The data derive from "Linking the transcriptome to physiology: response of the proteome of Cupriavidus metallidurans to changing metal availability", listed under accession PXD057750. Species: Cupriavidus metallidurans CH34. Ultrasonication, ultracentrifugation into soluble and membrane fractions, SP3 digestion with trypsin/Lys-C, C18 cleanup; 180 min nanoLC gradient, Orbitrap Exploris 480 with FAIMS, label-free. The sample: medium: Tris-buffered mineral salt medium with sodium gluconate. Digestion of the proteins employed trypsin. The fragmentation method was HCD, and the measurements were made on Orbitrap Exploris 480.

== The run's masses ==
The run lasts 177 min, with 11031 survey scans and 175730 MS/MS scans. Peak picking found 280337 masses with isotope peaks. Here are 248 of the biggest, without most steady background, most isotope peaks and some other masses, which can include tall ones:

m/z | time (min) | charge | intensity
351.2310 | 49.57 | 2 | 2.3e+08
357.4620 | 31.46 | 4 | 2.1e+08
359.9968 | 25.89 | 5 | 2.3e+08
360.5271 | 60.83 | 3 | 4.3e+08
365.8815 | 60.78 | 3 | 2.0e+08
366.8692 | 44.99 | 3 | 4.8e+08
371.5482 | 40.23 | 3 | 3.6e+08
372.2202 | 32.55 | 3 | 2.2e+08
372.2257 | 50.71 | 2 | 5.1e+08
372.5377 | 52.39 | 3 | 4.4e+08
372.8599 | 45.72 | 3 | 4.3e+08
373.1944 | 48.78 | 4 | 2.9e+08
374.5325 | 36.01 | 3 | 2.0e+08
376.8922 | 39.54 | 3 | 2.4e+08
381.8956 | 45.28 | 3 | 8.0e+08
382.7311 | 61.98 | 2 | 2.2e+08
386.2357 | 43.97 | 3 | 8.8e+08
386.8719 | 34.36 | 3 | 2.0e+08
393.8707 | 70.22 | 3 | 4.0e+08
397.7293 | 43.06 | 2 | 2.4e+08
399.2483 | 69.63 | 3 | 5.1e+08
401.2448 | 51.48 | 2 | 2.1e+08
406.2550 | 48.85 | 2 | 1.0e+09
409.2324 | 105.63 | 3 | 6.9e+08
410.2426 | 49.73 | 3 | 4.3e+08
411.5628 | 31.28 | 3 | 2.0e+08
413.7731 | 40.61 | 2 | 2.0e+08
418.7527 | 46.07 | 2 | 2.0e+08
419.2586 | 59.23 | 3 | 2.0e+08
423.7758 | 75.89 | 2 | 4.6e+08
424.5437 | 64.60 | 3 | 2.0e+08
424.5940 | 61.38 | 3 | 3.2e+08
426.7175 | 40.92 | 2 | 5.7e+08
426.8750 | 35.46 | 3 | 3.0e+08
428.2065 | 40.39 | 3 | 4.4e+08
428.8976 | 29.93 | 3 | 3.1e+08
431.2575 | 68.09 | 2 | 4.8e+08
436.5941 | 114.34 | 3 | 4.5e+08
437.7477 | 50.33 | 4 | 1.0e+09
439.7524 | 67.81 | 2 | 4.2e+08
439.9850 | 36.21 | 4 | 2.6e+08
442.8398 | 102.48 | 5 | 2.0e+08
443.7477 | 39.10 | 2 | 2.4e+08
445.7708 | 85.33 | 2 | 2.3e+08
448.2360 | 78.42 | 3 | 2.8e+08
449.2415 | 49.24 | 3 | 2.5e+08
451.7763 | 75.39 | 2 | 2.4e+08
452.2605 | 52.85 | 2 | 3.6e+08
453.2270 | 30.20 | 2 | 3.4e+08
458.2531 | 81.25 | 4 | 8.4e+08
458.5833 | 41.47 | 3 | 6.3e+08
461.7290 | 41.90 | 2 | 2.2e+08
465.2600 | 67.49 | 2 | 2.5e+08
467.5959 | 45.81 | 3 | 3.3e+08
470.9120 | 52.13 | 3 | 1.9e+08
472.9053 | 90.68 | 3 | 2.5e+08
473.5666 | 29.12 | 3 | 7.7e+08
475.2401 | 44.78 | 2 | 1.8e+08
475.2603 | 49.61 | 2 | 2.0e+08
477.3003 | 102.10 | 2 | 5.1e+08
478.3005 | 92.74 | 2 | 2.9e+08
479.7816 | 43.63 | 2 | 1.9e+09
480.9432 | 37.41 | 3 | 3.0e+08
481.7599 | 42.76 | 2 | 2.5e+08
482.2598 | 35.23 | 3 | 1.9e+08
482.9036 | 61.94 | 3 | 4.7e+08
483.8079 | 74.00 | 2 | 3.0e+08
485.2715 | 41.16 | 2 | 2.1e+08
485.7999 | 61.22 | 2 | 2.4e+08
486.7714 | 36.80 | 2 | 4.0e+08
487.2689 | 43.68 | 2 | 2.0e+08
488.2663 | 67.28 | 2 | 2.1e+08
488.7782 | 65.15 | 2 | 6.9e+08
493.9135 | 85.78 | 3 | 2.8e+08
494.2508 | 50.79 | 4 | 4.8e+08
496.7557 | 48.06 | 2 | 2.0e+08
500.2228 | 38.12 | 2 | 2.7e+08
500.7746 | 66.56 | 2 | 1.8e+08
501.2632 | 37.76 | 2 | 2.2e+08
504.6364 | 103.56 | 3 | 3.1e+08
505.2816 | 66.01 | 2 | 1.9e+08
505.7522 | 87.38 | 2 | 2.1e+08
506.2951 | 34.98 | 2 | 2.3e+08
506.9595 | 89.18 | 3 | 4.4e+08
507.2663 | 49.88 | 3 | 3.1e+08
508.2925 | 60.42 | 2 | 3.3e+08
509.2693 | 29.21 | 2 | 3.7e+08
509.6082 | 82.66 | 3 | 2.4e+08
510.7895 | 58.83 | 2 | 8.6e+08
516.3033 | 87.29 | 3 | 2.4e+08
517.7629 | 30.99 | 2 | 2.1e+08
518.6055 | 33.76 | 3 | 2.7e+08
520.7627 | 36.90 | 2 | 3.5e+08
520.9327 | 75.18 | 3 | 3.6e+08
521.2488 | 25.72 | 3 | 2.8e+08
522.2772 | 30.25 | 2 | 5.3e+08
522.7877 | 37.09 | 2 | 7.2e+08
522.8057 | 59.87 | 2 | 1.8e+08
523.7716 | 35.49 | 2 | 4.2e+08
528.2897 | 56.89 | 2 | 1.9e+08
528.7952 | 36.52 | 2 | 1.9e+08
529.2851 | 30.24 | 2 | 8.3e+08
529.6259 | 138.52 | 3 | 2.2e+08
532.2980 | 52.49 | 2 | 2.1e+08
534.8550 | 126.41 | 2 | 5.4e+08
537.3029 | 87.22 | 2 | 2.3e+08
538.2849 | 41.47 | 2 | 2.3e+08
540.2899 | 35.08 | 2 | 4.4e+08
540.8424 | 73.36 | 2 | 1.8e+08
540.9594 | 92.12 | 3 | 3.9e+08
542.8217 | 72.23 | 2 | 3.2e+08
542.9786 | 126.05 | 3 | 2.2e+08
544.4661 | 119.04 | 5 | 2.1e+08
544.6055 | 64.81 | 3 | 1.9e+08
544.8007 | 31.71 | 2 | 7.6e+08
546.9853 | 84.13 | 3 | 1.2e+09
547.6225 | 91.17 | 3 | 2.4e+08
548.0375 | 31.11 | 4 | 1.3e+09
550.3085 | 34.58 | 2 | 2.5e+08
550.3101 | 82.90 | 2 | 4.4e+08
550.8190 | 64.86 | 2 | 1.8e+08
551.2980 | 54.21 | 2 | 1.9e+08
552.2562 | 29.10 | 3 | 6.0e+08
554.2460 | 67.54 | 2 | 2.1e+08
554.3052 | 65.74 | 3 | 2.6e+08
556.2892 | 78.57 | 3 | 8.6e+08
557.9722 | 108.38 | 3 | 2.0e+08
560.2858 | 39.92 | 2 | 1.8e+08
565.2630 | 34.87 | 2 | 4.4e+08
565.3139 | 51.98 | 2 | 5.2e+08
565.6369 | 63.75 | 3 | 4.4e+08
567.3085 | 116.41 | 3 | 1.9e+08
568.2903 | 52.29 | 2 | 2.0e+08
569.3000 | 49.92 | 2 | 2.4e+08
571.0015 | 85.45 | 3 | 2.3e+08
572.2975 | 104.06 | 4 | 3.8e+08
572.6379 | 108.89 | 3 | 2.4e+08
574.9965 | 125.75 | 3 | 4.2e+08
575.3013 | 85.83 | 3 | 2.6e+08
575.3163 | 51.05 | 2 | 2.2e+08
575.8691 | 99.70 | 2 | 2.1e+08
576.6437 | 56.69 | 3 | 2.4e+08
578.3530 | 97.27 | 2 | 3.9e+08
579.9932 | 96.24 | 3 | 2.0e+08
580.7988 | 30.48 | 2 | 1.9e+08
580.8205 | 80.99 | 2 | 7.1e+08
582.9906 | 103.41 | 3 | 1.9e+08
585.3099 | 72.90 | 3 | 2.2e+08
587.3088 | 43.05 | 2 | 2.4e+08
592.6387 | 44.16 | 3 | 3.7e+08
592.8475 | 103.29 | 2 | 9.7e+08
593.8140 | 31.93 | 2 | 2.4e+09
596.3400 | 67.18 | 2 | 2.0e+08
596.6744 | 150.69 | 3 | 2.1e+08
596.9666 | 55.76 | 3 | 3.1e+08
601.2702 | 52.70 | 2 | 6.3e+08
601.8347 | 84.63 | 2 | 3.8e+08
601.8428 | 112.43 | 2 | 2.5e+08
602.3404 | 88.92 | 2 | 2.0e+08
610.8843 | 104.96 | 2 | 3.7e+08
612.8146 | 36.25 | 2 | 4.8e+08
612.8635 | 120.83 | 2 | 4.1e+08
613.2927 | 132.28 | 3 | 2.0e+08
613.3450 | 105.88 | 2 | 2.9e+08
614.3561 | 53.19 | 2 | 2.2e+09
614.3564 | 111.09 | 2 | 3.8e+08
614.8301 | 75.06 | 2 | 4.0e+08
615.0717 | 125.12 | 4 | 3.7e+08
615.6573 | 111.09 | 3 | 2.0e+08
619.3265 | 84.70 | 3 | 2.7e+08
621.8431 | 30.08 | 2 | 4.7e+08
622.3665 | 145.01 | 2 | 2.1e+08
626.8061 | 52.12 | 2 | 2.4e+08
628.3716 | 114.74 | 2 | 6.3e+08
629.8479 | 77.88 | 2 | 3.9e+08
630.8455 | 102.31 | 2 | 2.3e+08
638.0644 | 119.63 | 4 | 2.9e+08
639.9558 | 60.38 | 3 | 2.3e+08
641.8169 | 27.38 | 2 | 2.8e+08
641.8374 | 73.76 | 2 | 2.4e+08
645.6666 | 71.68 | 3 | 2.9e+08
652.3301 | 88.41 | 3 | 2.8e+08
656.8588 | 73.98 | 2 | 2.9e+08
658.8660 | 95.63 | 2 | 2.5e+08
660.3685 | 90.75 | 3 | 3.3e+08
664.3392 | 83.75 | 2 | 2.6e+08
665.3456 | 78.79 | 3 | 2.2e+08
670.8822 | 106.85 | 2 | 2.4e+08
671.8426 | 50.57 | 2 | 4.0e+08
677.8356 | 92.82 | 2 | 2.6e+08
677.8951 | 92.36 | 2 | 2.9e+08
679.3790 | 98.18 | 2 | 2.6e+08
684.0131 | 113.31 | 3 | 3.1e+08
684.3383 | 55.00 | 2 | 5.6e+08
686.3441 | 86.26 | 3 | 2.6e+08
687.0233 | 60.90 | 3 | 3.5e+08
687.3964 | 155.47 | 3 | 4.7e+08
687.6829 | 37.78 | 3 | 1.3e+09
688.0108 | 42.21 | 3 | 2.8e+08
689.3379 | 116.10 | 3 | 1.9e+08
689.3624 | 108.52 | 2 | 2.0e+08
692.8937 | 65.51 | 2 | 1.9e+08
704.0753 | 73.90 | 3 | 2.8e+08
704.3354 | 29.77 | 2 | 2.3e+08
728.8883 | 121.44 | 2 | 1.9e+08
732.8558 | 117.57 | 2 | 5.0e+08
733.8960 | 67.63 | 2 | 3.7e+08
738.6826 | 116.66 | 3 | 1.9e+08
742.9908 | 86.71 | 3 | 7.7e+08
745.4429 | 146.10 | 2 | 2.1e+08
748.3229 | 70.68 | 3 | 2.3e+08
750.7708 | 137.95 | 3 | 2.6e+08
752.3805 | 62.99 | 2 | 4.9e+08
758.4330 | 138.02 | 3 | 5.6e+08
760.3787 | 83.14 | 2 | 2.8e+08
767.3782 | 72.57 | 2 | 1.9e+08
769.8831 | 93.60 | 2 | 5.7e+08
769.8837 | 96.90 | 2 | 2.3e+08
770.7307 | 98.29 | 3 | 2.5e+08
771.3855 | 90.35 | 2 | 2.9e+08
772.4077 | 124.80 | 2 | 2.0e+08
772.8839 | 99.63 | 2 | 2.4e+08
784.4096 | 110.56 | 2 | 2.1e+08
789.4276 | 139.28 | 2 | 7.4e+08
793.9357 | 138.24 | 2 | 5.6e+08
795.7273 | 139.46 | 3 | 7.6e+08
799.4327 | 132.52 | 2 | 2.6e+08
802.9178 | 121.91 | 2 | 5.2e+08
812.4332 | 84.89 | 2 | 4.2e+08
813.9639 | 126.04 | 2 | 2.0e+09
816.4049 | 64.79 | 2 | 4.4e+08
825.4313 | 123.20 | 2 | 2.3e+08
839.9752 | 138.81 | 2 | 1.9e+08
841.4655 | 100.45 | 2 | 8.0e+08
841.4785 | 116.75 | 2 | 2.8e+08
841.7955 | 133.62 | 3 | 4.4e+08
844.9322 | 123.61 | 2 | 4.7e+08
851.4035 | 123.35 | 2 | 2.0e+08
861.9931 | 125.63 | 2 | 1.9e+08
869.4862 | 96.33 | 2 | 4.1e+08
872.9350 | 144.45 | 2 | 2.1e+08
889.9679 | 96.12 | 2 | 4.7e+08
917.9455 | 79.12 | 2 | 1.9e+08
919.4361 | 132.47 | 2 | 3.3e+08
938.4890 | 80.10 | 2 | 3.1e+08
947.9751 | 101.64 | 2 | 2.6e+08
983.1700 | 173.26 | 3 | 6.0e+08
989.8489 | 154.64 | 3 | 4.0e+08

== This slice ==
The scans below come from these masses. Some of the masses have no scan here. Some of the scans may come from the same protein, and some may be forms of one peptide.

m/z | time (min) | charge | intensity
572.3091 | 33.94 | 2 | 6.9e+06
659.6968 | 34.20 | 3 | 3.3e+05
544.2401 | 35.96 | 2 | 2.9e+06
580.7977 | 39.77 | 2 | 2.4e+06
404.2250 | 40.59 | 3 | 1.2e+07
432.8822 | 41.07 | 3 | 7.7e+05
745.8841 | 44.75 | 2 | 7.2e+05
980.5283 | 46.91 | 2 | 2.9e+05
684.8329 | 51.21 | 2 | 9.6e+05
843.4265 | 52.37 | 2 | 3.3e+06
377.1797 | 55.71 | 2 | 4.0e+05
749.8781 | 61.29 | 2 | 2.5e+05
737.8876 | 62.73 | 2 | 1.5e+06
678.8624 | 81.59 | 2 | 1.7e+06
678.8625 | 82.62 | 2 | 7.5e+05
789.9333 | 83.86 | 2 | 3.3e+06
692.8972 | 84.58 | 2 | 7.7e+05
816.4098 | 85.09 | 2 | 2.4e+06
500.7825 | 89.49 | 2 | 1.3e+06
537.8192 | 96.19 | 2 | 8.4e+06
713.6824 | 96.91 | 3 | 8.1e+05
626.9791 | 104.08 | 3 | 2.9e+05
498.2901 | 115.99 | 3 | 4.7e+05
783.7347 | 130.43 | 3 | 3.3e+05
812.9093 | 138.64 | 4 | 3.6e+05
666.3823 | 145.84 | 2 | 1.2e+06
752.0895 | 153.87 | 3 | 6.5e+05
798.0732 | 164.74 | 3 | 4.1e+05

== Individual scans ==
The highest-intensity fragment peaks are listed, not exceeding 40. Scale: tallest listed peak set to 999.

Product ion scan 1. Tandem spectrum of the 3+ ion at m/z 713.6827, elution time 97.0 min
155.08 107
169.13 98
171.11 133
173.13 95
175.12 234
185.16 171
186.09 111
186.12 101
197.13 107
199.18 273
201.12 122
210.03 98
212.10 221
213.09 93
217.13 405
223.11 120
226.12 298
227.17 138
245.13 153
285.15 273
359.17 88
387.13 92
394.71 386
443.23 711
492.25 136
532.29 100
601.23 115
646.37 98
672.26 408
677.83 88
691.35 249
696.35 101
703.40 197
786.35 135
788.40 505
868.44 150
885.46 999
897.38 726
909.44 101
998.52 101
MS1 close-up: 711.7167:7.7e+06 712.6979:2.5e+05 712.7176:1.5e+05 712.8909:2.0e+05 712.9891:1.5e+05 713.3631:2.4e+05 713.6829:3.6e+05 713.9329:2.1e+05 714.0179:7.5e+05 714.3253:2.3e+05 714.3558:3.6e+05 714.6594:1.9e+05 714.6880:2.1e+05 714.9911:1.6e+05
Best match: APEC[Carbamidomethyl]VDPQPFLPPGAAPYGR
Assignment confidence: 90%
From: Flagella basal body P-ring formation protein FlgA (flgA, Q1LGX1)
Ion assignments: [(175.12, "y1"), (492.25, "y4"), (691.35, "y7"), (788.40, "y8"), (394.71, "y8(2+)"), (885.46, "y9"), (443.23, "y9(2+)"), (672.26, "b6"), (897.38, "b8"), (155.08, "int(PG)"), (213.09, "int(DP)"), (217.13, "int(PF-CO)"), (226.12, "int(PQ)"), (245.13, "int(PF)"), (387.13, "int(PEC[Carbamidomethyl])"), (601.23, "int(PEC[Carbamidomethyl]VD)")]

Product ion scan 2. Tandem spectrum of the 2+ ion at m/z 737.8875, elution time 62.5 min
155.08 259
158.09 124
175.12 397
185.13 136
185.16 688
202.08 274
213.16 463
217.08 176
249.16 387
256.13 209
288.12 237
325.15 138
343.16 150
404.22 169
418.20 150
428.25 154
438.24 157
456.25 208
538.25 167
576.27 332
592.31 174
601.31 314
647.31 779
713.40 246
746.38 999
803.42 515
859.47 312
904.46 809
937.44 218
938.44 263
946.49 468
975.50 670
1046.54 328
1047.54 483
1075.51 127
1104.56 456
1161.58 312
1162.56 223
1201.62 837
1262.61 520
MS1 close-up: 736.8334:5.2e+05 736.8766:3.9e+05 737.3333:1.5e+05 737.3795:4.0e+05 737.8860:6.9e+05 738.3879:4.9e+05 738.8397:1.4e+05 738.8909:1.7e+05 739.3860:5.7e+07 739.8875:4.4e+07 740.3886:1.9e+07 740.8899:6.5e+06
Best match: VLTDAATGNMVQVR
Assignment confidence: 99%
From: Flagella basal body P-ring formation protein FlgA (flgA, Q1LGX1)
Ion assignments: [(175.12, "y1"), (803.42, "y7"), (904.46, "y8"), (975.50, "y9"), (1046.54, "y10"), (1161.58, "y11"), (1262.61, "y12"), (213.16, "b2"), (158.09, "y1-NH3"), (185.16, "a2"), (288.12, "int(TDA)")]

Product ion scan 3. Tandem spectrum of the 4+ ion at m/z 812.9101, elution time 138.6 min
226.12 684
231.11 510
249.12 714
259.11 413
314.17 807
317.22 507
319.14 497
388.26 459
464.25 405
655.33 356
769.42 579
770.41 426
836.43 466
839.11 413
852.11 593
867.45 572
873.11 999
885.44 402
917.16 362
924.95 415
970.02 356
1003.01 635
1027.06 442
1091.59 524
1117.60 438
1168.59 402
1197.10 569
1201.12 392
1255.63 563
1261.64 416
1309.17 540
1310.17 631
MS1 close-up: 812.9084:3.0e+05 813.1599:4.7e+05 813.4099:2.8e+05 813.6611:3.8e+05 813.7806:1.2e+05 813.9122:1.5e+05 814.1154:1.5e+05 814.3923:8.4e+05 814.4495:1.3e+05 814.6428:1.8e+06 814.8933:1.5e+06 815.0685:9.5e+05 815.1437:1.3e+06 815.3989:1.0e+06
Best match: LAEFGNPGAFELPRPM[Oxidation]LHSGNLDFSFAGLK
Assignment confidence: 60%
From: tRNA N6-adenosine threonylcarbamoyltransferase (tsaD, Q1LK37), if the peptide is right
Ion assignments: [(317.22, "y3"), (388.26, "y4"), (769.42, "y7"), (1168.59, "y11"), (1255.63, "y12"), (1309.17, "y24(2+)"), (873.11, "y24(3+)"), (314.17, "b3"), (226.12, "int(PGA)"), (319.14, "int(FGN)")]

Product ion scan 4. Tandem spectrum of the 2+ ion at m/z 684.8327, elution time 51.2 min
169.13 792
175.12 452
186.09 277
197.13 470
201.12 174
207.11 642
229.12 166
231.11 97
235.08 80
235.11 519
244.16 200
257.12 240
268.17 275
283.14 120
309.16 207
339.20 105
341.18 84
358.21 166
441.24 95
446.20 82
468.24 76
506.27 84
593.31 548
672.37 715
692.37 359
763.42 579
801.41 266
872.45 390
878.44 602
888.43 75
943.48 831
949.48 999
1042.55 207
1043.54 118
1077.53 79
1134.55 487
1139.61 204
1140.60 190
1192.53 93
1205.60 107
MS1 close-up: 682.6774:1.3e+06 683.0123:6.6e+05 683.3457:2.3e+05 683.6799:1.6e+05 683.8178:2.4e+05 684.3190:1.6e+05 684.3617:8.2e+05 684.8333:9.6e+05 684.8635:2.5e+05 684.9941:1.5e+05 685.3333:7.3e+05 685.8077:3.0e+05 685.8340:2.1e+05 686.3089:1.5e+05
Best match: YAGQADAVSTVMR
Assignment confidence: 99%
From: Sulfite:cytochrome c oxidoreductase subunit B (sorB, Q1LDM2)
Ion assignments: [(175.12, "y1"), (506.27, "y4"), (593.31, "y5"), (692.37, "y6"), (763.42, "y7"), (878.44, "y8"), (949.48, "y9"), (1077.53, "y10"), (1134.55, "y11"), (1205.60, "y12"), (235.11, "b2"), (207.11, "a2"), (186.09, "int(GQ)"), (201.12, "int(TV)"), (257.12, "int(AGQ)")]
Apparently also in the isolation window: VEPVAAEPSIAER/2 at m/z 684.36, with b2 229.12, y6 672.37, y7 801.41, y8 872.45, y9 943.48, y10 1042.55, y11 1139.61

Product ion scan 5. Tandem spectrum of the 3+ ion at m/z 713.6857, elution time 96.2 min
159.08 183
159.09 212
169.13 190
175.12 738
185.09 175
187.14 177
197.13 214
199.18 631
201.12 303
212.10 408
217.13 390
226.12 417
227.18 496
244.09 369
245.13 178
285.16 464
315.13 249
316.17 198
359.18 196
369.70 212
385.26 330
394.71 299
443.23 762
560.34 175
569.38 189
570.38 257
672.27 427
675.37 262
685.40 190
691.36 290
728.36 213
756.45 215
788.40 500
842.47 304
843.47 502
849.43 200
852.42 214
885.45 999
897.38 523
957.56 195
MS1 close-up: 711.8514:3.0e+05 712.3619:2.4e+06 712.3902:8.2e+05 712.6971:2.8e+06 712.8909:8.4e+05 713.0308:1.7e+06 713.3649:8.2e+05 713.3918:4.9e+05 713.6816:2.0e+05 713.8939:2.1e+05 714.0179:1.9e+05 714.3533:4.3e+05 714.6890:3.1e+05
The same precursor as scan 1. Shared peaks include scan 1's b6, b8, y1, y7, y8, y8(2+), y9 and y9(2+).
Best match: APEC[Carbamidomethyl]VDPQPFLPPGAAPYGR
Assignment confidence: 90%
From: Flagella basal body P-ring formation protein FlgA (flgA, Q1LGX1)
Ion assignments: [(175.12, "y1"), (691.36, "y7"), (788.40, "y8"), (394.71, "y8(2+)"), (885.45, "y9"), (443.23, "y9(2+)"), (672.27, "b6"), (897.38, "b8"), (226.12, "int(PGA)")]

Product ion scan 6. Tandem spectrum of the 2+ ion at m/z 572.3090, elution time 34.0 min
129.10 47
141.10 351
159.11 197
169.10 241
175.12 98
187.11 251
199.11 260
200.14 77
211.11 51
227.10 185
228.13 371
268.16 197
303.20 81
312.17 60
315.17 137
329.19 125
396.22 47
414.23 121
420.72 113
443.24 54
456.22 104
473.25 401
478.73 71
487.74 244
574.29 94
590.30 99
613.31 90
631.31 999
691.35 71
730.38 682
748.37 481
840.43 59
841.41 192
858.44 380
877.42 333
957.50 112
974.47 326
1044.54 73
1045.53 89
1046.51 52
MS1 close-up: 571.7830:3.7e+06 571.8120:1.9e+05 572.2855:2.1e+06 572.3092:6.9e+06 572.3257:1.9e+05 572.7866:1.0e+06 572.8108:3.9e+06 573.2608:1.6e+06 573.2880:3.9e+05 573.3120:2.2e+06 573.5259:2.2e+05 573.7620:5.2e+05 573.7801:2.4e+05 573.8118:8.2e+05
Best match: VSVQVGTPSGGR
Assignment confidence: 99%
From: Flagella basal body P-ring formation protein FlgA (flgA, Q1LGX1)
Ion assignments: [(175.12, "y1"), (473.25, "y5"), (574.29, "y6"), (631.31, "y7"), (730.38, "y8"), (858.44, "y9"), (1044.54, "y11"), (187.11, "b2"), (414.23, "b4"), (456.22, "y5-NH3"), (613.31, "y7-H2O"), (840.43, "y9-H2O"), (841.41, "y9-NH3"), (420.72, "y9-H2O(2+)"), (169.10, "b2-H2O"), (268.16, "b3-H2O"), (396.22, "b4-H2O"), (159.11, "a2"), (199.11, "int(TP)"), (200.14, "int(VQ-CO)"), (228.13, "int(VQ)"), (315.17, "int(SVQ)")]

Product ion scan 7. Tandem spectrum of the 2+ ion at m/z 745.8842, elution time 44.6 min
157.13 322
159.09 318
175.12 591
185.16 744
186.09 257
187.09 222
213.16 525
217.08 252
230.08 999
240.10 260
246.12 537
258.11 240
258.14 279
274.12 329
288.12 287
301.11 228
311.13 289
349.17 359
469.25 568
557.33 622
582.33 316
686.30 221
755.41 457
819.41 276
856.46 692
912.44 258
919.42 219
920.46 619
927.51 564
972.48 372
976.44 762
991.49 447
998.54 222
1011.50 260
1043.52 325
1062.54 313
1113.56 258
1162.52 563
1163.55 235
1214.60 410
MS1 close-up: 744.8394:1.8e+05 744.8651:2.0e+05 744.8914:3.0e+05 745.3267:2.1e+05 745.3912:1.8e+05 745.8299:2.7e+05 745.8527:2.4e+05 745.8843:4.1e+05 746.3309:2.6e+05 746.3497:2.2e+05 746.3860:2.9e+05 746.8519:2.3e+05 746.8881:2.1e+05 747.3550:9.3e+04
Compared with scan 2, the neutral mass is about 15.99 Da heavier. Shared peaks include that scan's b2 and y1. Moved by the same mass: scan 2's y7 to 819.41, y8 to 920.46, y9 to 991.49, y10 to 1062.54.
Best match: VLTDAATGNM[Oxidation]VQVR
Assignment confidence: 90%
From: Flagella basal body P-ring formation protein FlgA (flgA, Q1LGX1)
Ion assignments: [(175.12, "y1"), (819.41, "y7"), (920.46, "y8"), (991.49, "y9"), (1062.54, "y10"), (213.16, "b2"), (755.41, "y7-CH4SO"), (856.46, "y8-CH4SO"), (998.54, "y10-CH4SO"), (1113.56, "y11-CH4SO"), (185.16, "a2"), (258.11, "int(DAA)"), (288.12, "int(TDA)")]

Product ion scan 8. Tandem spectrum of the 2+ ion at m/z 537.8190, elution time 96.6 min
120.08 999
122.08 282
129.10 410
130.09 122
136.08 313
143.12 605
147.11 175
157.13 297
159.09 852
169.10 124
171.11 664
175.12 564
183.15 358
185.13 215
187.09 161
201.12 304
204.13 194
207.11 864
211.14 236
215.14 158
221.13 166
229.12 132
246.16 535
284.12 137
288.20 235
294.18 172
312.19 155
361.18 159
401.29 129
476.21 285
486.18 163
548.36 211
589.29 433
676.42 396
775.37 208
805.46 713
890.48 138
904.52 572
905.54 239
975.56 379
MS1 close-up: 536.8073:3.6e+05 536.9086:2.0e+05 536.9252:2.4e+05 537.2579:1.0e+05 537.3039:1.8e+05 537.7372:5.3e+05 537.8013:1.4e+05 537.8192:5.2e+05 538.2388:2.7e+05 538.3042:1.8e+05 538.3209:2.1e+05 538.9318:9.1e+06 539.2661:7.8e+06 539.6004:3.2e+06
Best match: VAVEQFLLR
Assignment confidence: 99%
From: Flagella basal body P-ring formation protein FlgA (flgA, Q1LGX1)
Ion assignments: [(175.12, "y1"), (288.20, "y2"), (401.29, "y3"), (548.36, "y4"), (676.42, "y5"), (805.46, "y6"), (904.52, "y7"), (975.56, "y8"), (171.11, "b2"), (143.12, "a2"), (201.12, "int(VE-CO)"), (229.12, "int(VE)"), (120.08, "imm. F")]

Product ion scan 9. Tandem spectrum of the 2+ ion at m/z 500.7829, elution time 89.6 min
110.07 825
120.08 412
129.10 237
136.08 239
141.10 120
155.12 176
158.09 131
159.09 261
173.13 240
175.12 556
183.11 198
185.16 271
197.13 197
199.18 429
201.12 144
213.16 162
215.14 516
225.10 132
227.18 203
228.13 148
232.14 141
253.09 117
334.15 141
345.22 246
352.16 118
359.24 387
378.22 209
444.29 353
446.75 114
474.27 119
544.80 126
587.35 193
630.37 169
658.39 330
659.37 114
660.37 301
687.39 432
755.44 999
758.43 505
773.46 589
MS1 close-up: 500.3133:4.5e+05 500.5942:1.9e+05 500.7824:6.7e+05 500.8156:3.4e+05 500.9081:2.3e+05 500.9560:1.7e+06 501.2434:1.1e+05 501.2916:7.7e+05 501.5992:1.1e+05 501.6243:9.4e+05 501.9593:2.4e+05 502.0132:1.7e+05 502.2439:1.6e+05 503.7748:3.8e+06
Best match: ELAGWVLGR
Assignment confidence: 99%
From: Sulfite:cytochrome c oxidoreductase subunit B (sorB, Q1LDM2)
Ion assignments: [(175.12, "y1"), (232.14, "y2"), (345.22, "y3"), (444.29, "y4"), (630.37, "y5"), (687.39, "y6"), (758.43, "y7"), (158.09, "y1-NH3"), (215.14, "a2"), (159.09, "imm. W")]

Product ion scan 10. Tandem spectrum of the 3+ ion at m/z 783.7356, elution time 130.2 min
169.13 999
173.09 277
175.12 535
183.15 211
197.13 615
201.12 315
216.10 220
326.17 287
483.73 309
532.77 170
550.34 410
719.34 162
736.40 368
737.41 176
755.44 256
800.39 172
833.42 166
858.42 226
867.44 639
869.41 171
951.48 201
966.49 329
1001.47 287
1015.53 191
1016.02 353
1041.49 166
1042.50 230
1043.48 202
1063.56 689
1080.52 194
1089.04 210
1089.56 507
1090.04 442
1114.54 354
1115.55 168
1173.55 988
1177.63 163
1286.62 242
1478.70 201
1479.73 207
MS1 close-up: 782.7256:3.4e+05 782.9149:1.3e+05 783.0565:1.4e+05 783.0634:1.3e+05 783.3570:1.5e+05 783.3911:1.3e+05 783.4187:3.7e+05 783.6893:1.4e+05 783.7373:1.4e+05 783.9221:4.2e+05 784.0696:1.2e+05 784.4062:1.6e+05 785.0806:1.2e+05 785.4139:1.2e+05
Best match: TAFGAPLRDEDIPVMADYLVR
Assignment confidence: 99%
From: Sulfite:cytochrome c oxidoreductase subunit B (sorB, Q1LDM2)
Ion assignments: [(175.12, "y1"), (550.34, "y4"), (736.40, "y6"), (867.44, "y7"), (966.49, "y8"), (1063.56, "y9"), (951.48, "y16(2+)"), (1015.53, "y18(2+)"), (1089.04, "y19(2+)"), (173.09, "b2"), (1173.55, "b11"), (1286.62, "b12"), (1115.55, "y20-H2O(2+)"), (1041.49, "b10-NH3"), (169.13, "int(PV-CO)"), (197.13, "int(PV)"), (326.17, "int(DIP)")]

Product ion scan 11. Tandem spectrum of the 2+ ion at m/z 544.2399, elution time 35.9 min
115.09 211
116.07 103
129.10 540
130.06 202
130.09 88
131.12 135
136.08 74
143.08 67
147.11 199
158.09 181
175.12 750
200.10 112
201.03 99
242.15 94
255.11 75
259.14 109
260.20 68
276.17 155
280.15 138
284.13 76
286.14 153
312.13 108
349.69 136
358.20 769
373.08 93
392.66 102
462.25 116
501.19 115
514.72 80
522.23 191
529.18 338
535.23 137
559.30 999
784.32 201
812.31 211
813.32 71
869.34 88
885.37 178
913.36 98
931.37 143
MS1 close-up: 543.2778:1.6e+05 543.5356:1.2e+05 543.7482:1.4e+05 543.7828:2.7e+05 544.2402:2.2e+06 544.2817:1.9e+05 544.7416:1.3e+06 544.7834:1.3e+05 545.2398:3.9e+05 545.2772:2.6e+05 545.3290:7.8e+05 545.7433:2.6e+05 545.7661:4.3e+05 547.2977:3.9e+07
Best match: C[Pyro-carbamidomethyl]GGDRPWTR
Assignment confidence: 75%
From: Flagella basal body P-ring formation protein FlgA (flgA, Q1LGX1), if the peptide is right
Ion assignments: [(175.12, "y1"), (276.17, "y2"), (462.25, "y3"), (559.30, "y4"), (280.15, "y4(2+)"), (358.20, "y5(2+)"), (201.03, "b2"), (373.08, "b4"), (529.18, "b5"), (812.31, "b7"), (913.36, "b8"), (158.09, "y1-NH3"), (259.14, "y2-NH3"), (349.69, "y5-NH3(2+)"), (501.19, "a5"), (784.32, "a7"), (885.37, "a8"), (535.23, "parent-H2O(2+)")]

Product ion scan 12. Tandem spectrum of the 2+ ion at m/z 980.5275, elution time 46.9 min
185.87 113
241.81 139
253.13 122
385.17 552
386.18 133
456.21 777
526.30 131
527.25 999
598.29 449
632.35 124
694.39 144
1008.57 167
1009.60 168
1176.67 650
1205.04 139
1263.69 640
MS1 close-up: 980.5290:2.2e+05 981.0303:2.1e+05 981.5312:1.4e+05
Best match: [Gln->pyro-Glu]-QTTAAAAVSPAPAASAKPAPAK
Assignment confidence: 90%
From: Sulfite:cytochrome c oxidoreductase subunit B (sorB, Q1LDM2)
Ion assignments: [(1008.57, "y11"), (1176.67, "y13"), (1263.69, "y14"), (632.35, "y14(2+)"), (385.17, "b4"), (456.21, "b5"), (527.25, "b6"), (598.29, "b7"), (526.30, "int(PAASAK)")]

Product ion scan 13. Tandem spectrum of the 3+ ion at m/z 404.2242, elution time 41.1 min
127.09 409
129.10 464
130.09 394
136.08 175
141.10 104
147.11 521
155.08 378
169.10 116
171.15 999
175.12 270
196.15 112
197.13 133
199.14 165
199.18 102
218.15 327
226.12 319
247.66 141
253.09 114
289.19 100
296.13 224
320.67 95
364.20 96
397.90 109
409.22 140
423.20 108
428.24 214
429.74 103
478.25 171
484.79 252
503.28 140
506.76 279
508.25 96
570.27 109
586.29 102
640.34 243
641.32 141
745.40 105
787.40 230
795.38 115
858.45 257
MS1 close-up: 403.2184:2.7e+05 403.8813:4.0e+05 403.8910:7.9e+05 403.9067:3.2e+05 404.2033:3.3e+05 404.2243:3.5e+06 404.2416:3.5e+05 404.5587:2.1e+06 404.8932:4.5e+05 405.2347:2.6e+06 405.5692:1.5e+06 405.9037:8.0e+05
Best match: VVGPAFHDVAAK
Assignment confidence: 99%
From: Sulfite:cytochrome c oxidoreductase subunit B (sorB, Q1LDM2)
Ion assignments: [(147.11, "y1"), (218.15, "y2"), (289.19, "y3"), (503.28, "y5"), (640.34, "y6"), (320.67, "y6(2+)"), (787.40, "y7"), (858.45, "y8"), (478.25, "y9(2+)"), (506.76, "y10(2+)"), (199.14, "b2"), (129.10, "y1-H2O"), (130.09, "y1-NH3"), (171.15, "a2"), (127.09, "int(GP-CO)"), (141.10, "int(PA-CO)"), (155.08, "int(GP)"), (169.10, "int(PA)"), (226.12, "int(GPA)"), (253.09, "int(HD)"), (423.20, "int(HDVA)")]

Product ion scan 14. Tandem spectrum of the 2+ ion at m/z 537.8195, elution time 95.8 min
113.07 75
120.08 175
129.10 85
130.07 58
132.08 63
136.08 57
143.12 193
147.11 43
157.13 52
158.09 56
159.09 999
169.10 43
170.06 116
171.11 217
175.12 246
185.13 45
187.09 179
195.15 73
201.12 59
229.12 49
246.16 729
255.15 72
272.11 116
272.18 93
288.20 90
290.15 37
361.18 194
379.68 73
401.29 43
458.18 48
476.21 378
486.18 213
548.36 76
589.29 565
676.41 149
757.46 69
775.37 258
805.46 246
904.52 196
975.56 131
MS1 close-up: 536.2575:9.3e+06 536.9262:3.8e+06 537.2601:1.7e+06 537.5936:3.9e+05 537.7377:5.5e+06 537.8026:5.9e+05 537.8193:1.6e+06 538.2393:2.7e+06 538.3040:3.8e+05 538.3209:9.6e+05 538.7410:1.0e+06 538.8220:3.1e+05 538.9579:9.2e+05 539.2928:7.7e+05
The same precursor as scan 8. Shared peaks include scan 8's y1, y2, y3, y4, y5, y6, y7 and y8.
Best match: VAVEQFLLR
Assignment confidence: 99%
From: Flagella basal body P-ring formation protein FlgA (flgA, Q1LGX1)
Ion assignments: [(175.12, "y1"), (288.20, "y2"), (401.29, "y3"), (548.36, "y4"), (676.41, "y5"), (805.46, "y6"), (904.52, "y7"), (975.56, "y8"), (171.11, "b2"), (158.09, "y1-NH3"), (143.12, "a2"), (120.08, "imm. F")]

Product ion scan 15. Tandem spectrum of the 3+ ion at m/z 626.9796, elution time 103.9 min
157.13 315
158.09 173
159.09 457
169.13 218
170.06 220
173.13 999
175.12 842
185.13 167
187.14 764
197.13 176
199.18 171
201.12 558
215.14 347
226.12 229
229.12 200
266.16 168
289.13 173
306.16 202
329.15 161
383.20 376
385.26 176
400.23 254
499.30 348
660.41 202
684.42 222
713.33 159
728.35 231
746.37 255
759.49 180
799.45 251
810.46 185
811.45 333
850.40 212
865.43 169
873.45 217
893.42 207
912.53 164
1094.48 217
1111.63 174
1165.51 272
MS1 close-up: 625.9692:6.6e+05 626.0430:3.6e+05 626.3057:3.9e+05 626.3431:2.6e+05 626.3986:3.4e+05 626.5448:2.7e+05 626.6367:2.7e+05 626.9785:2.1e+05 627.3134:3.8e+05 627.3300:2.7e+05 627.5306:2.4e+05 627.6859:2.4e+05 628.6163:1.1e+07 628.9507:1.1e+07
Best match: unassigned

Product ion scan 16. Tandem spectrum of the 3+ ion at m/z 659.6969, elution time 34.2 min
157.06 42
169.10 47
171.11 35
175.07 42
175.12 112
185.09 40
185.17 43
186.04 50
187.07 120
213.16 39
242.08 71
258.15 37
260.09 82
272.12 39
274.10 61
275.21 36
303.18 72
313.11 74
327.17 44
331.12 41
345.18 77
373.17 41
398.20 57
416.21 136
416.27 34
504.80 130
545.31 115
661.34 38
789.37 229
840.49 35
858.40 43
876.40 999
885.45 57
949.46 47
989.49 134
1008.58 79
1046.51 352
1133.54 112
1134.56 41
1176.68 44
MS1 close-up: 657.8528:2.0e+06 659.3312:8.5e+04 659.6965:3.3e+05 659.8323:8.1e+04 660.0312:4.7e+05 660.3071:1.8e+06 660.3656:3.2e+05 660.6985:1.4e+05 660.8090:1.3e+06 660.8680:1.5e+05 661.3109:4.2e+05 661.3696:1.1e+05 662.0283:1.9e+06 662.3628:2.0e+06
Best match: QTTAAAAVSPAPAASAKPAPAK
Assignment confidence: 60%
From: Sulfite:cytochrome c oxidoreductase subunit B (sorB, Q1LDM2), if the peptide is right
Ion assignments: [(840.49, "y9"), (1008.58, "y11"), (504.80, "y11(2+)"), (1176.68, "y13")]
Apparently also in the isolation window: ANSGLSEDEIQR/2 at m/z 659.82, with y1 175.12, y2 303.18, y4 545.31, y6 789.37, y7 876.40, y8 989.49, y9 1046.51, y10 1133.54

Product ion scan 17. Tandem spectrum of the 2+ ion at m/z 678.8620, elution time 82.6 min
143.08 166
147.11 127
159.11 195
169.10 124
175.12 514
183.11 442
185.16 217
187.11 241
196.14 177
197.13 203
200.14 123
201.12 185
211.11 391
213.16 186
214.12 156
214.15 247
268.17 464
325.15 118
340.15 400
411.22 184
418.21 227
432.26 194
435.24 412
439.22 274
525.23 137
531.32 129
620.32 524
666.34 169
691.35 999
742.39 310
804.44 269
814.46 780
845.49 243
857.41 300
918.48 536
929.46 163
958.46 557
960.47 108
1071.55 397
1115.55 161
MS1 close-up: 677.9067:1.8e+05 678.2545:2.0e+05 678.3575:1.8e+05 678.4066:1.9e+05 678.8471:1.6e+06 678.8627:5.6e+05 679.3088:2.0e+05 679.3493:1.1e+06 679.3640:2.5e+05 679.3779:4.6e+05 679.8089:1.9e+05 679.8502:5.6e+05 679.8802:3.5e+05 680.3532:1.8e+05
Best match: VSVLTDYYVAAR
Assignment confidence: 99%
From: Flagella basal body P-ring formation protein FlgA (flgA, Q1LGX1)
Ion assignments: [(175.12, "y1"), (742.39, "y6"), (857.41, "y7"), (958.46, "y8"), (1071.55, "y9"), (187.11, "b2"), (620.32, "y11-H2O(2+)"), (169.10, "b2-H2O"), (268.17, "b3-H2O"), (159.11, "a2")]
Apparently also in the isolation window: QLGEDPWVGISR/2 at m/z 678.85, with y4 432.26, y5 531.32, y7 814.46, y10 1115.55

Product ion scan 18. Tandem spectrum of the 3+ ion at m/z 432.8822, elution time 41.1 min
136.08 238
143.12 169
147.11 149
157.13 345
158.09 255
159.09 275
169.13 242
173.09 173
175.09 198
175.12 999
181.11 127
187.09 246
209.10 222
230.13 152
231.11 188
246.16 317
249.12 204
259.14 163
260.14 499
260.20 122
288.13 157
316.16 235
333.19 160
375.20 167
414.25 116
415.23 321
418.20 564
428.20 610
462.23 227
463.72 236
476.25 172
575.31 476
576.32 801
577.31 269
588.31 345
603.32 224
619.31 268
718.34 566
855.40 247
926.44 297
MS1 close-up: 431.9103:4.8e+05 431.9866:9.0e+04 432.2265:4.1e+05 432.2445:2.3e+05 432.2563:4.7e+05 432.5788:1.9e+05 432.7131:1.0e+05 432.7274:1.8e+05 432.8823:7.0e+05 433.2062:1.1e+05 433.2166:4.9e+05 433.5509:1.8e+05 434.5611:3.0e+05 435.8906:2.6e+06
Best match: IAWAHDEVEAR
Assignment confidence: 99%
From: Acyl-CoA dehydrogenase (Rmet_5529, Q1LBT8)
Ion assignments: [(175.12, "y1"), (246.16, "y2"), (375.20, "y3"), (603.32, "y5"), (718.34, "y6"), (855.40, "y7"), (428.20, "y7(2+)"), (926.44, "y8"), (463.72, "y8(2+)"), (158.09, "y1-NH3"), (157.13, "a2"), (159.09, "imm. W")]

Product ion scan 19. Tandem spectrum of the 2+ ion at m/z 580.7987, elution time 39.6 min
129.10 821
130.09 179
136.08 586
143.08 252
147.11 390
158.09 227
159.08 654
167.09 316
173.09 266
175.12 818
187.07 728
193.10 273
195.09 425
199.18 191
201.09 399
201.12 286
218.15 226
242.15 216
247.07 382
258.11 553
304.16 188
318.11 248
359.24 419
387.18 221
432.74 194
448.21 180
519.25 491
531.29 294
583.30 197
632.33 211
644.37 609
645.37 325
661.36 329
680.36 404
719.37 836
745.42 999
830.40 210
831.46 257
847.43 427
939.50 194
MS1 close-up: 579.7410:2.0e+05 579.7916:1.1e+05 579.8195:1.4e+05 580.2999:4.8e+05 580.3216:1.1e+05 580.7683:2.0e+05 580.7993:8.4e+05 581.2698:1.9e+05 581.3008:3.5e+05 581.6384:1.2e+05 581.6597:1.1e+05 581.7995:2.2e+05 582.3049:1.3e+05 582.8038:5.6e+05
Best match: EALQSIASGER
Assignment confidence: 99%
From: Acyl-CoA dehydrogenase (Rmet_5529, Q1LBT8)
Ion assignments: [(175.12, "y1"), (304.16, "y2"), (448.21, "y4"), (519.25, "y5"), (632.33, "y6"), (719.37, "y7"), (847.43, "y8"), (201.09, "b2"), (158.09, "y1-NH3"), (830.40, "y8-NH3"), (173.09, "a2")]

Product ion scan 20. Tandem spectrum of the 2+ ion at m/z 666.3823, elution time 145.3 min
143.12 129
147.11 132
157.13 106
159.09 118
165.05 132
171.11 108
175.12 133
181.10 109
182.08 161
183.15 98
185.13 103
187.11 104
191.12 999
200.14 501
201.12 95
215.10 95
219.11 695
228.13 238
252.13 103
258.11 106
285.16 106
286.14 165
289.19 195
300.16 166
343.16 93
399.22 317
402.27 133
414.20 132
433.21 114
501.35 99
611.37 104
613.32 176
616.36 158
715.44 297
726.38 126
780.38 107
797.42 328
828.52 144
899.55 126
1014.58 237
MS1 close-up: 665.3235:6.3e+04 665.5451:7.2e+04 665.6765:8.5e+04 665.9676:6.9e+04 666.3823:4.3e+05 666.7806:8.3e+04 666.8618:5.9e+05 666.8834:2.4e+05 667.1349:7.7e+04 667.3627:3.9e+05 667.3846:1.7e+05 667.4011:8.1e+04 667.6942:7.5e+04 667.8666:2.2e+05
Best match: AFVDAIVDVLAAK
Assignment confidence: 99%
From: tRNA N6-adenosine threonylcarbamoyltransferase (tsaD, Q1LK37)
Ion assignments: [(147.11, "y1"), (289.19, "y3"), (402.27, "y4"), (501.35, "y5"), (616.36, "y6"), (715.44, "y7"), (828.52, "y8"), (899.55, "y9"), (1014.58, "y10"), (219.11, "b2"), (433.21, "b4"), (200.14, "y2-H2O"), (201.12, "y2-NH3"), (191.12, "a2"), (157.13, "int(AI-CO)"), (185.13, "int(AI)"), (187.11, "int(VD-CO)"), (215.10, "int(VD)"), (286.14, "int(VDA)"), (300.16, "int(DAI)")]

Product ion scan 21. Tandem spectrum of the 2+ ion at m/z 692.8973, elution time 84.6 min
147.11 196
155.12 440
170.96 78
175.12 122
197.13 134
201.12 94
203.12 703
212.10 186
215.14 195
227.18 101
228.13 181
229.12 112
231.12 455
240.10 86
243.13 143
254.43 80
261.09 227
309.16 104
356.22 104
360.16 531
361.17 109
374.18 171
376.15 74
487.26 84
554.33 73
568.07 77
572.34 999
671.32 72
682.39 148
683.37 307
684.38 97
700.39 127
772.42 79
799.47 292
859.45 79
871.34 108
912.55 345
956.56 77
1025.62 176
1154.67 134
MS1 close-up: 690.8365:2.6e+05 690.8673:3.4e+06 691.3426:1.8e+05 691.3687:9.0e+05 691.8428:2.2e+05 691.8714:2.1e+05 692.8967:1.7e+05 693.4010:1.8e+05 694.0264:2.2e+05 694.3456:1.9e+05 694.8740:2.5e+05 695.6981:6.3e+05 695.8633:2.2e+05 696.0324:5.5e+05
Best match: VMEILVQPGATVK
Assignment confidence: 99%
From: Heavy metal cation tricomponent efflux, membrane fusion protein HmvB (CzcB-like) (hmvB, Q1LGL9)
Ion assignments: [(147.11, "y1"), (572.34, "y6"), (700.39, "y7"), (799.47, "y8"), (912.55, "y9"), (1025.62, "y10"), (1154.67, "y11"), (231.12, "b2"), (360.16, "b3"), (554.33, "y6-H2O"), (682.39, "y7-H2O"), (683.37, "y7-NH3"), (203.12, "a2"), (684.38, "parent-NH3(2+)"), (201.12, "int(TV)"), (215.14, "int(EI-CO)"), (227.18, "int(IL)"), (228.13, "int(VQ)"), (243.13, "int(EI)"), (261.09, "int(ME)"), (356.22, "int(EIL)"), (374.18, "int(MEI)"), (487.26, "int(MEIL)")]

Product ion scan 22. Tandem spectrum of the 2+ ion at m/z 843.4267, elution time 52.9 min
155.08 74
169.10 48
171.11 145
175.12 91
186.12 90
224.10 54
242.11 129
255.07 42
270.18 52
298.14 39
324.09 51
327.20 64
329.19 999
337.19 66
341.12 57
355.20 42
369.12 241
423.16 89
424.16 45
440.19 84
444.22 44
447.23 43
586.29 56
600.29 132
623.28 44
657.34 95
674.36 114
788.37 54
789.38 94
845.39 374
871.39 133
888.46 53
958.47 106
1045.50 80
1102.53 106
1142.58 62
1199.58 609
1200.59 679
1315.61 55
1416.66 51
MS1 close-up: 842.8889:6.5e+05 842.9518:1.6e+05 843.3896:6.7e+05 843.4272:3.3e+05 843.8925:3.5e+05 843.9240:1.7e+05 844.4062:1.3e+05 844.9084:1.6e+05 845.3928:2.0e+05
Best match: AVVTDPSQVDGAVSANR
Assignment confidence: 99%
From: Flagella basal body P-ring formation protein FlgA (flgA, Q1LGX1)
Ion assignments: [(175.12, "y1"), (447.23, "y4"), (674.36, "y7"), (789.38, "y8"), (888.46, "y9"), (1200.59, "y12"), (1315.61, "y13"), (1416.66, "y14"), (171.11, "b2"), (270.18, "b3"), (657.34, "y7-NH3")]

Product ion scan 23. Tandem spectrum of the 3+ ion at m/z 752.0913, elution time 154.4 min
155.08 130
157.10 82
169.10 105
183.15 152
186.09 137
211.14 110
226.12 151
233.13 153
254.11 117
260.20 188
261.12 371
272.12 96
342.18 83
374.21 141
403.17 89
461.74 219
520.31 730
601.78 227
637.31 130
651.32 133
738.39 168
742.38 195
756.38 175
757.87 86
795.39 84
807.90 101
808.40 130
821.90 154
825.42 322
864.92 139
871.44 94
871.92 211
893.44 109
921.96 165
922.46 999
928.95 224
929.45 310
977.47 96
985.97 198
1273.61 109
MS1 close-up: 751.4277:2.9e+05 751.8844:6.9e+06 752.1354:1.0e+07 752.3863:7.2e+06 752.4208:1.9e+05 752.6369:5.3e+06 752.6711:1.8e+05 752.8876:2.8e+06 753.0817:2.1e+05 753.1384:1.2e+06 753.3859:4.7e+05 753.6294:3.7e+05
Best match: unknown

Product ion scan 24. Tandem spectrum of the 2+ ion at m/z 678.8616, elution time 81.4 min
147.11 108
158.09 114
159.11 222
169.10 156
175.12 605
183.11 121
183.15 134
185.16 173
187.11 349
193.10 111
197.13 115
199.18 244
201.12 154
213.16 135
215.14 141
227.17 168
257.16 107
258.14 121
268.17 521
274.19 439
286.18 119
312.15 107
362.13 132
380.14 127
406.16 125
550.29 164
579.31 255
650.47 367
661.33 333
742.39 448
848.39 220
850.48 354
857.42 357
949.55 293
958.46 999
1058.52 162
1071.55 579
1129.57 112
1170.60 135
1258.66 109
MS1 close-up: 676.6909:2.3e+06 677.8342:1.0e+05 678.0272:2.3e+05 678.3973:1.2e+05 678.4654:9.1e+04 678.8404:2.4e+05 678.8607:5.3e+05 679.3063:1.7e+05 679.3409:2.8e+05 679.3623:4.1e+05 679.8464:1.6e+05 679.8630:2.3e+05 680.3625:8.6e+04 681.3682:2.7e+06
The same precursor as scan 17. The peaks in common include that scan's b2, y1, y6, y7, y8 and y9.
Best match: VSVLTDYYVAAR
Assignment confidence: 99%
From: Flagella basal body P-ring formation protein FlgA (flgA, Q1LGX1)
Ion assignments: [(175.12, "y1"), (742.39, "y6"), (857.42, "y7"), (958.46, "y8"), (1071.55, "y9"), (1170.60, "y10"), (187.11, "b2"), (286.18, "b3"), (158.09, "y1-NH3"), (169.10, "b2-H2O"), (268.17, "b3-H2O"), (159.11, "a2"), (185.16, "int(VL-CO)"), (197.13, "int(LT-H2O)"), (213.16, "int(VL)"), (215.14, "int(LT)"), (362.13, "int(TDY-H2O)"), (380.14, "int(TDY)")]

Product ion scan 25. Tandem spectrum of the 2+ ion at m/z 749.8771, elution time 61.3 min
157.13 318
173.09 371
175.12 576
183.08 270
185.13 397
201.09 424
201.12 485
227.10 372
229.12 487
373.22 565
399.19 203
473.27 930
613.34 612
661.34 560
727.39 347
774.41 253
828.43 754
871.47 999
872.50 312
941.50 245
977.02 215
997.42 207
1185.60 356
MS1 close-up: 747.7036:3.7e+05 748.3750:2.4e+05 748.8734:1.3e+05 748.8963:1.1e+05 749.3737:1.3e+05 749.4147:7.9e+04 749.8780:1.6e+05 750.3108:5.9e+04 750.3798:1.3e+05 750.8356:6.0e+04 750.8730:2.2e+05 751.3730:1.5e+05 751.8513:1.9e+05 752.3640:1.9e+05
Best match: EAIDEITNPVNQR
Assignment confidence: 99%
From: Superfamily S-adenosyl-L-methionine-dependent methyltransferase (Rmet_2828, Q1LJH5)
Ion assignments: [(175.12, "y1"), (613.34, "y5"), (727.39, "y6"), (828.43, "y7"), (941.50, "y8"), (1185.60, "y10"), (201.09, "b2"), (183.08, "b2-H2O"), (173.09, "a2")]

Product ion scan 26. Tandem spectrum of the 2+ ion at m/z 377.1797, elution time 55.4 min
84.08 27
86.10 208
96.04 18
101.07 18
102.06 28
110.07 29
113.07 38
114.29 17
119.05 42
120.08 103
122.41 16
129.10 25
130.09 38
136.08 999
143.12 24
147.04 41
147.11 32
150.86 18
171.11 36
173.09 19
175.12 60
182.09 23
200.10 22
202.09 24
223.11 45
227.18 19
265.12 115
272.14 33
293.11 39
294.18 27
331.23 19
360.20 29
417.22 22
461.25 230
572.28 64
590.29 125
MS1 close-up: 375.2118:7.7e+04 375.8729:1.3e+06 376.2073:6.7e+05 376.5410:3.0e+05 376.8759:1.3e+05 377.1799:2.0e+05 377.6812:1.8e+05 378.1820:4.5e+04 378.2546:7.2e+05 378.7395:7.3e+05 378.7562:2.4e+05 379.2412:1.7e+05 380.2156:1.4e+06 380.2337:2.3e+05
Best match: unknown

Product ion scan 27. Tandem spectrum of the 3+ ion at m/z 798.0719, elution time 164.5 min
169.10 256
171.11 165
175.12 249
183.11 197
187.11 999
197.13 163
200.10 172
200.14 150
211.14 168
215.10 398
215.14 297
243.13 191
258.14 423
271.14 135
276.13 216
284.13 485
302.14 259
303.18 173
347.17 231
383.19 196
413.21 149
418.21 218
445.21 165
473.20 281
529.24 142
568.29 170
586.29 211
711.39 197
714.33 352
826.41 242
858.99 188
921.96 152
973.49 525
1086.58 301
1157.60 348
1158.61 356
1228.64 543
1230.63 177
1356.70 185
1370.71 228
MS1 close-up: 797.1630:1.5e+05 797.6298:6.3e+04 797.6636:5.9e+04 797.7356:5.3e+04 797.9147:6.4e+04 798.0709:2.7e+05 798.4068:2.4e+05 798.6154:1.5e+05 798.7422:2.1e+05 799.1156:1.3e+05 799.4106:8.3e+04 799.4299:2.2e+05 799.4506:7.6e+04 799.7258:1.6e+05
Best match: DVSVAFQAAFQAALFDISAHGAR
Assignment confidence: 99%
From: Superfamily S-adenosyl-L-methionine-dependent methyltransferase (Rmet_2828, Q1LJH5)
Ion assignments: [(175.12, "y1"), (303.18, "y3"), (711.39, "y7"), (826.41, "y8"), (973.49, "y9"), (1086.58, "y10"), (1157.60, "y11"), (1228.64, "y12"), (1356.70, "y13"), (215.10, "b2"), (302.14, "b3"), (284.13, "b3-H2O"), (383.19, "b4-H2O"), (187.11, "a2"), (171.11, "int(VA)"), (200.10, "int(QA)"), (258.14, "int(SVA)"), (271.14, "int(QAA)"), (276.13, "int(FQ)"), (347.17, "int(AFQ)"), (418.21, "int(AFQA)"), (1158.61, "y11 M+1")]

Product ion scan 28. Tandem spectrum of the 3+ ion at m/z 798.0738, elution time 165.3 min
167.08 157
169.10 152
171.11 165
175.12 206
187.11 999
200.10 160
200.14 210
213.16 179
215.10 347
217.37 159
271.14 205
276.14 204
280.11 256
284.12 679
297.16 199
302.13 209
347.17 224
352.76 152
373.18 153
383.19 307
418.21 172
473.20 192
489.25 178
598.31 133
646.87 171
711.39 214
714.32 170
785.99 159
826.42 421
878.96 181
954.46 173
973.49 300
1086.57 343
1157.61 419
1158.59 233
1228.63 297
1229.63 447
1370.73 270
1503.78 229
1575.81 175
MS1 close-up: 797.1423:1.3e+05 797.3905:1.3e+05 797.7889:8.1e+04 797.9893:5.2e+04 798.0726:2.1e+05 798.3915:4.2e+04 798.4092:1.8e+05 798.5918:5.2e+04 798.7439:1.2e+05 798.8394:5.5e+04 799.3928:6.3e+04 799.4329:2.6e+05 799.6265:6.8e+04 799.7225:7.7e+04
Same precursor as scan 27. Recurring here: that scan's b3, y1, y7, y8, y9, y10, y11 and y12.
Best match: DVSVAFQAAFQAALFDISAHGAR
Assignment confidence: 99%
From: Superfamily S-adenosyl-L-methionine-dependent methyltransferase (Rmet_2828, Q1LJH5)
Ion assignments: [(175.12, "y1"), (598.31, "y6"), (711.39, "y7"), (826.42, "y8"), (973.49, "y9"), (1086.57, "y10"), (1157.61, "y11"), (1228.63, "y12"), (1503.78, "y14"), (215.10, "b2"), (302.13, "b3"), (284.12, "b3-H2O"), (383.19, "b4-H2O"), (187.11, "a2"), (171.11, "int(VA)"), (200.10, "int(QA)"), (271.14, "int(QAA)"), (276.14, "int(FQ)"), (347.17, "int(AFQ)"), (1229.63, "y12 M+1")]

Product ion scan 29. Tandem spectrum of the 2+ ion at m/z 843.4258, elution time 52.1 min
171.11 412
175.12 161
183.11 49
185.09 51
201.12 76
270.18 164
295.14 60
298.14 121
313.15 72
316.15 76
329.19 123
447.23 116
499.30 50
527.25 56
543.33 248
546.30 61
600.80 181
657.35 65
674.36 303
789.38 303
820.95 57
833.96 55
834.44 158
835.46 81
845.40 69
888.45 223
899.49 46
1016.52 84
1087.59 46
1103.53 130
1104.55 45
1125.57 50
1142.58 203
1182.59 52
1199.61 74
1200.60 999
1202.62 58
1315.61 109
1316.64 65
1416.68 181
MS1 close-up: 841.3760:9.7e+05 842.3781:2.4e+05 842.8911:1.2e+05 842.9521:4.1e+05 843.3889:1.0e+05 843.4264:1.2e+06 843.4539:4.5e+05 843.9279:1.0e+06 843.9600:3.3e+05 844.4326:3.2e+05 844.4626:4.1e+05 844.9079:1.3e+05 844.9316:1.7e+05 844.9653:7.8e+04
Same precursor as scan 22. The peaks in common include that scan's y1, y4, y7, y8, y9, y12, y13 and y14.
Best match: AVVTDPSQVDGAVSANR
Assignment confidence: 99%
From: Flagella basal body P-ring formation protein FlgA (flgA, Q1LGX1)
Ion assignments: [(175.12, "y1"), (447.23, "y4"), (546.30, "y5"), (674.36, "y7"), (789.38, "y8"), (888.45, "y9"), (1016.52, "y10"), (1103.53, "y11"), (1200.60, "y12"), (600.80, "y12(2+)"), (1315.61, "y13"), (1416.68, "y14"), (171.11, "b2"), (270.18, "b3"), (1182.59, "y12-H2O"), (183.11, "int(VT-H2O)"), (185.09, "int(PS)"), (201.12, "int(VT)"), (295.14, "int(PSQ-H2O)"), (298.14, "int(VTD-H2O)"), (313.15, "int(PSQ)"), (316.15, "int(VTD)")]

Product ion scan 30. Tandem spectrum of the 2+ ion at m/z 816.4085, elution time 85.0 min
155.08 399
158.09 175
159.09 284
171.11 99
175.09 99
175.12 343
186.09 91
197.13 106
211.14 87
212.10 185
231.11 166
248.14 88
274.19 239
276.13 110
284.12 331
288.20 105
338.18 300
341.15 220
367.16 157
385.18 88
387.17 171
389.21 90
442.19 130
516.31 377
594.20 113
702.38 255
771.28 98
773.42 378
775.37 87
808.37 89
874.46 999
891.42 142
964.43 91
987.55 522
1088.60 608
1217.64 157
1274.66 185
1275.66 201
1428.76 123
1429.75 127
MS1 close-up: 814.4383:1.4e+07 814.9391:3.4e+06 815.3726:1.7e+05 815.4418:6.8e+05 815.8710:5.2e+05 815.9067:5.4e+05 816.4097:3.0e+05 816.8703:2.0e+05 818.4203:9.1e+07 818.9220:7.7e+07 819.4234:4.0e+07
Best match: AMGPGETITAADLEVR via the M+1 peak
Assignment confidence: 99%
From: Flagella basal body P-ring formation protein FlgA (flgA, Q1LGX1)
Ion assignments: [(175.12, "y1"), (274.19, "y2"), (516.31, "y4"), (702.38, "y6"), (773.42, "y7"), (874.46, "y8"), (987.55, "y9"), (1088.60, "y10"), (1217.64, "y11"), (1274.66, "y12"), (1428.76, "y14"), (158.09, "y1-NH3"), (175.09, "a2"), (155.08, "int(GP)"), (212.10, "int(GPG)"), (284.12, "int(PGE)"), (341.15, "int(GPGE)"), (385.18, "int(PGET)"), (1429.75, "y14 M+1")]

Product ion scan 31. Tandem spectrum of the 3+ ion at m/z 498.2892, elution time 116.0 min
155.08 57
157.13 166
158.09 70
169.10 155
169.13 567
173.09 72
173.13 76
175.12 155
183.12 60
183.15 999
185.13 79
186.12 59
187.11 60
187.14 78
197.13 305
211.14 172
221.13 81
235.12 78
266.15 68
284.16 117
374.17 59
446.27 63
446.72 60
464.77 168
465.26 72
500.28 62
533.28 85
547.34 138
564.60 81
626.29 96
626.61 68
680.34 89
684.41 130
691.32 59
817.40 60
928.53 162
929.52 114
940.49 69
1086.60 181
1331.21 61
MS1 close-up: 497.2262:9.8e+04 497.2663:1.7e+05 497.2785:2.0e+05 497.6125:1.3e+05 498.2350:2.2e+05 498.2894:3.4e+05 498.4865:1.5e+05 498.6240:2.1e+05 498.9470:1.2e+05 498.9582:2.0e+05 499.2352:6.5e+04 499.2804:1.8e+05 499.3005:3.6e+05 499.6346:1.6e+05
Best match: none found

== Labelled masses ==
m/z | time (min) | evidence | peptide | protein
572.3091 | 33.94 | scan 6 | VSVQVGTPSGGR | flgA
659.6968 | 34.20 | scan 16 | QTTAAAAVSPAPAASAKPAPAK (uncertain) | sorB, if the peptide is right
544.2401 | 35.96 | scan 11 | C[Pyro-carbamidomethyl]GGDRPWTR (uncertain) | flgA, if the peptide is right
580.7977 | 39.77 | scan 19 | EALQSIASGER | Acyl-CoA dehydrogenase (Q1LBT8)
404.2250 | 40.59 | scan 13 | VVGPAFHDVAAK | sorB
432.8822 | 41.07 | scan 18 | IAWAHDEVEAR | Acyl-CoA dehydrogenase (Q1LBT8)
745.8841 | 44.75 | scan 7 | VLTDAATGNM[Oxidation]VQVR | flgA
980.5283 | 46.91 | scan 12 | [Gln->pyro-Glu]-QTTAAAAVSPAPAASAKPAPAK | sorB
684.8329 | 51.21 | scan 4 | YAGQADAVSTVMR | sorB
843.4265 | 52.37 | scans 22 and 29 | AVVTDPSQVDGAVSANR | flgA
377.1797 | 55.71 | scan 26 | no label | -
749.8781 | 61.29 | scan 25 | EAIDEITNPVNQR | Superfamily S-adenosyl-L-methionine-dependent methyltransferase (Q1LJH5)
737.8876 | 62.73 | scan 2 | VLTDAATGNMVQVR | flgA
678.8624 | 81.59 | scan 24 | VSVLTDYYVAAR | flgA
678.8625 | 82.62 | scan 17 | VSVLTDYYVAAR | flgA
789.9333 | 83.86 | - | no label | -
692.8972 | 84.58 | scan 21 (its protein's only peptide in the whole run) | VMEILVQPGATVK | hmvB (rests on one peptide)
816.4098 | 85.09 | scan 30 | AMGPGETITAADLEVR via the M+1 peak | flgA
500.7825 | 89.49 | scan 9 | ELAGWVLGR | sorB
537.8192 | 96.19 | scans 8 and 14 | VAVEQFLLR | flgA
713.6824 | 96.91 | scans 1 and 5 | APEC[Carbamidomethyl]VDPQPFLPPGAAPYGR | flgA
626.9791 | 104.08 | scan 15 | no label | -
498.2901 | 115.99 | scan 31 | no label | -
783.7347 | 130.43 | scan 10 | TAFGAPLRDEDIPVMADYLVR | sorB
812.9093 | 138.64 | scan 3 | LAEFGNPGAFELPRPM[Oxidation]LHSGNLDFSFAGLK (uncertain) | tsaD, if the peptide is right
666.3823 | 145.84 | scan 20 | AFVDAIVDVLAAK | tsaD
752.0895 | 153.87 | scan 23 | no label | -
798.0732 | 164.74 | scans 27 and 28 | DVSVAFQAAFQAALFDISAHGAR | Superfamily S-adenosyl-L-methionine-dependent methyltransferase (Q1LJH5)

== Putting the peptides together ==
- Scans 1, 2, 5, 6, 7, 8, 14, 17, 22, 24, 29 and 30: 7 peptides of Flagella basal body P-ring formation protein FlgA (flgA, Q1LGX1). These scans cover residues 48-56, 65-96, 117-144, 154-170 and 211-224 of its 245 residues. Scan 11 may belong here too.
- Scans 4, 9, 10, 12 and 13: 5 peptides of Sulfite:cytochrome c oxidoreductase subunit B (sorB, Q1LDM2). These scans cover residues 87-107, 114-135, 158-182 and 210-218 of its 218 residues. Scan 16 may belong here too.
- Scans 18 and 19: 2 peptides of Acyl-CoA dehydrogenase (Rmet_5529, Q1LBT8). These scans cover residues 109-119 and 121-131 of its 379 residues.
- Scans 25, 27 and 28: 2 peptides of Superfamily S-adenosyl-L-methionine-dependent methyltransferase (Rmet_2828, Q1LJH5). These scans cover residues 208-220 and 258-280 of its 474 residues.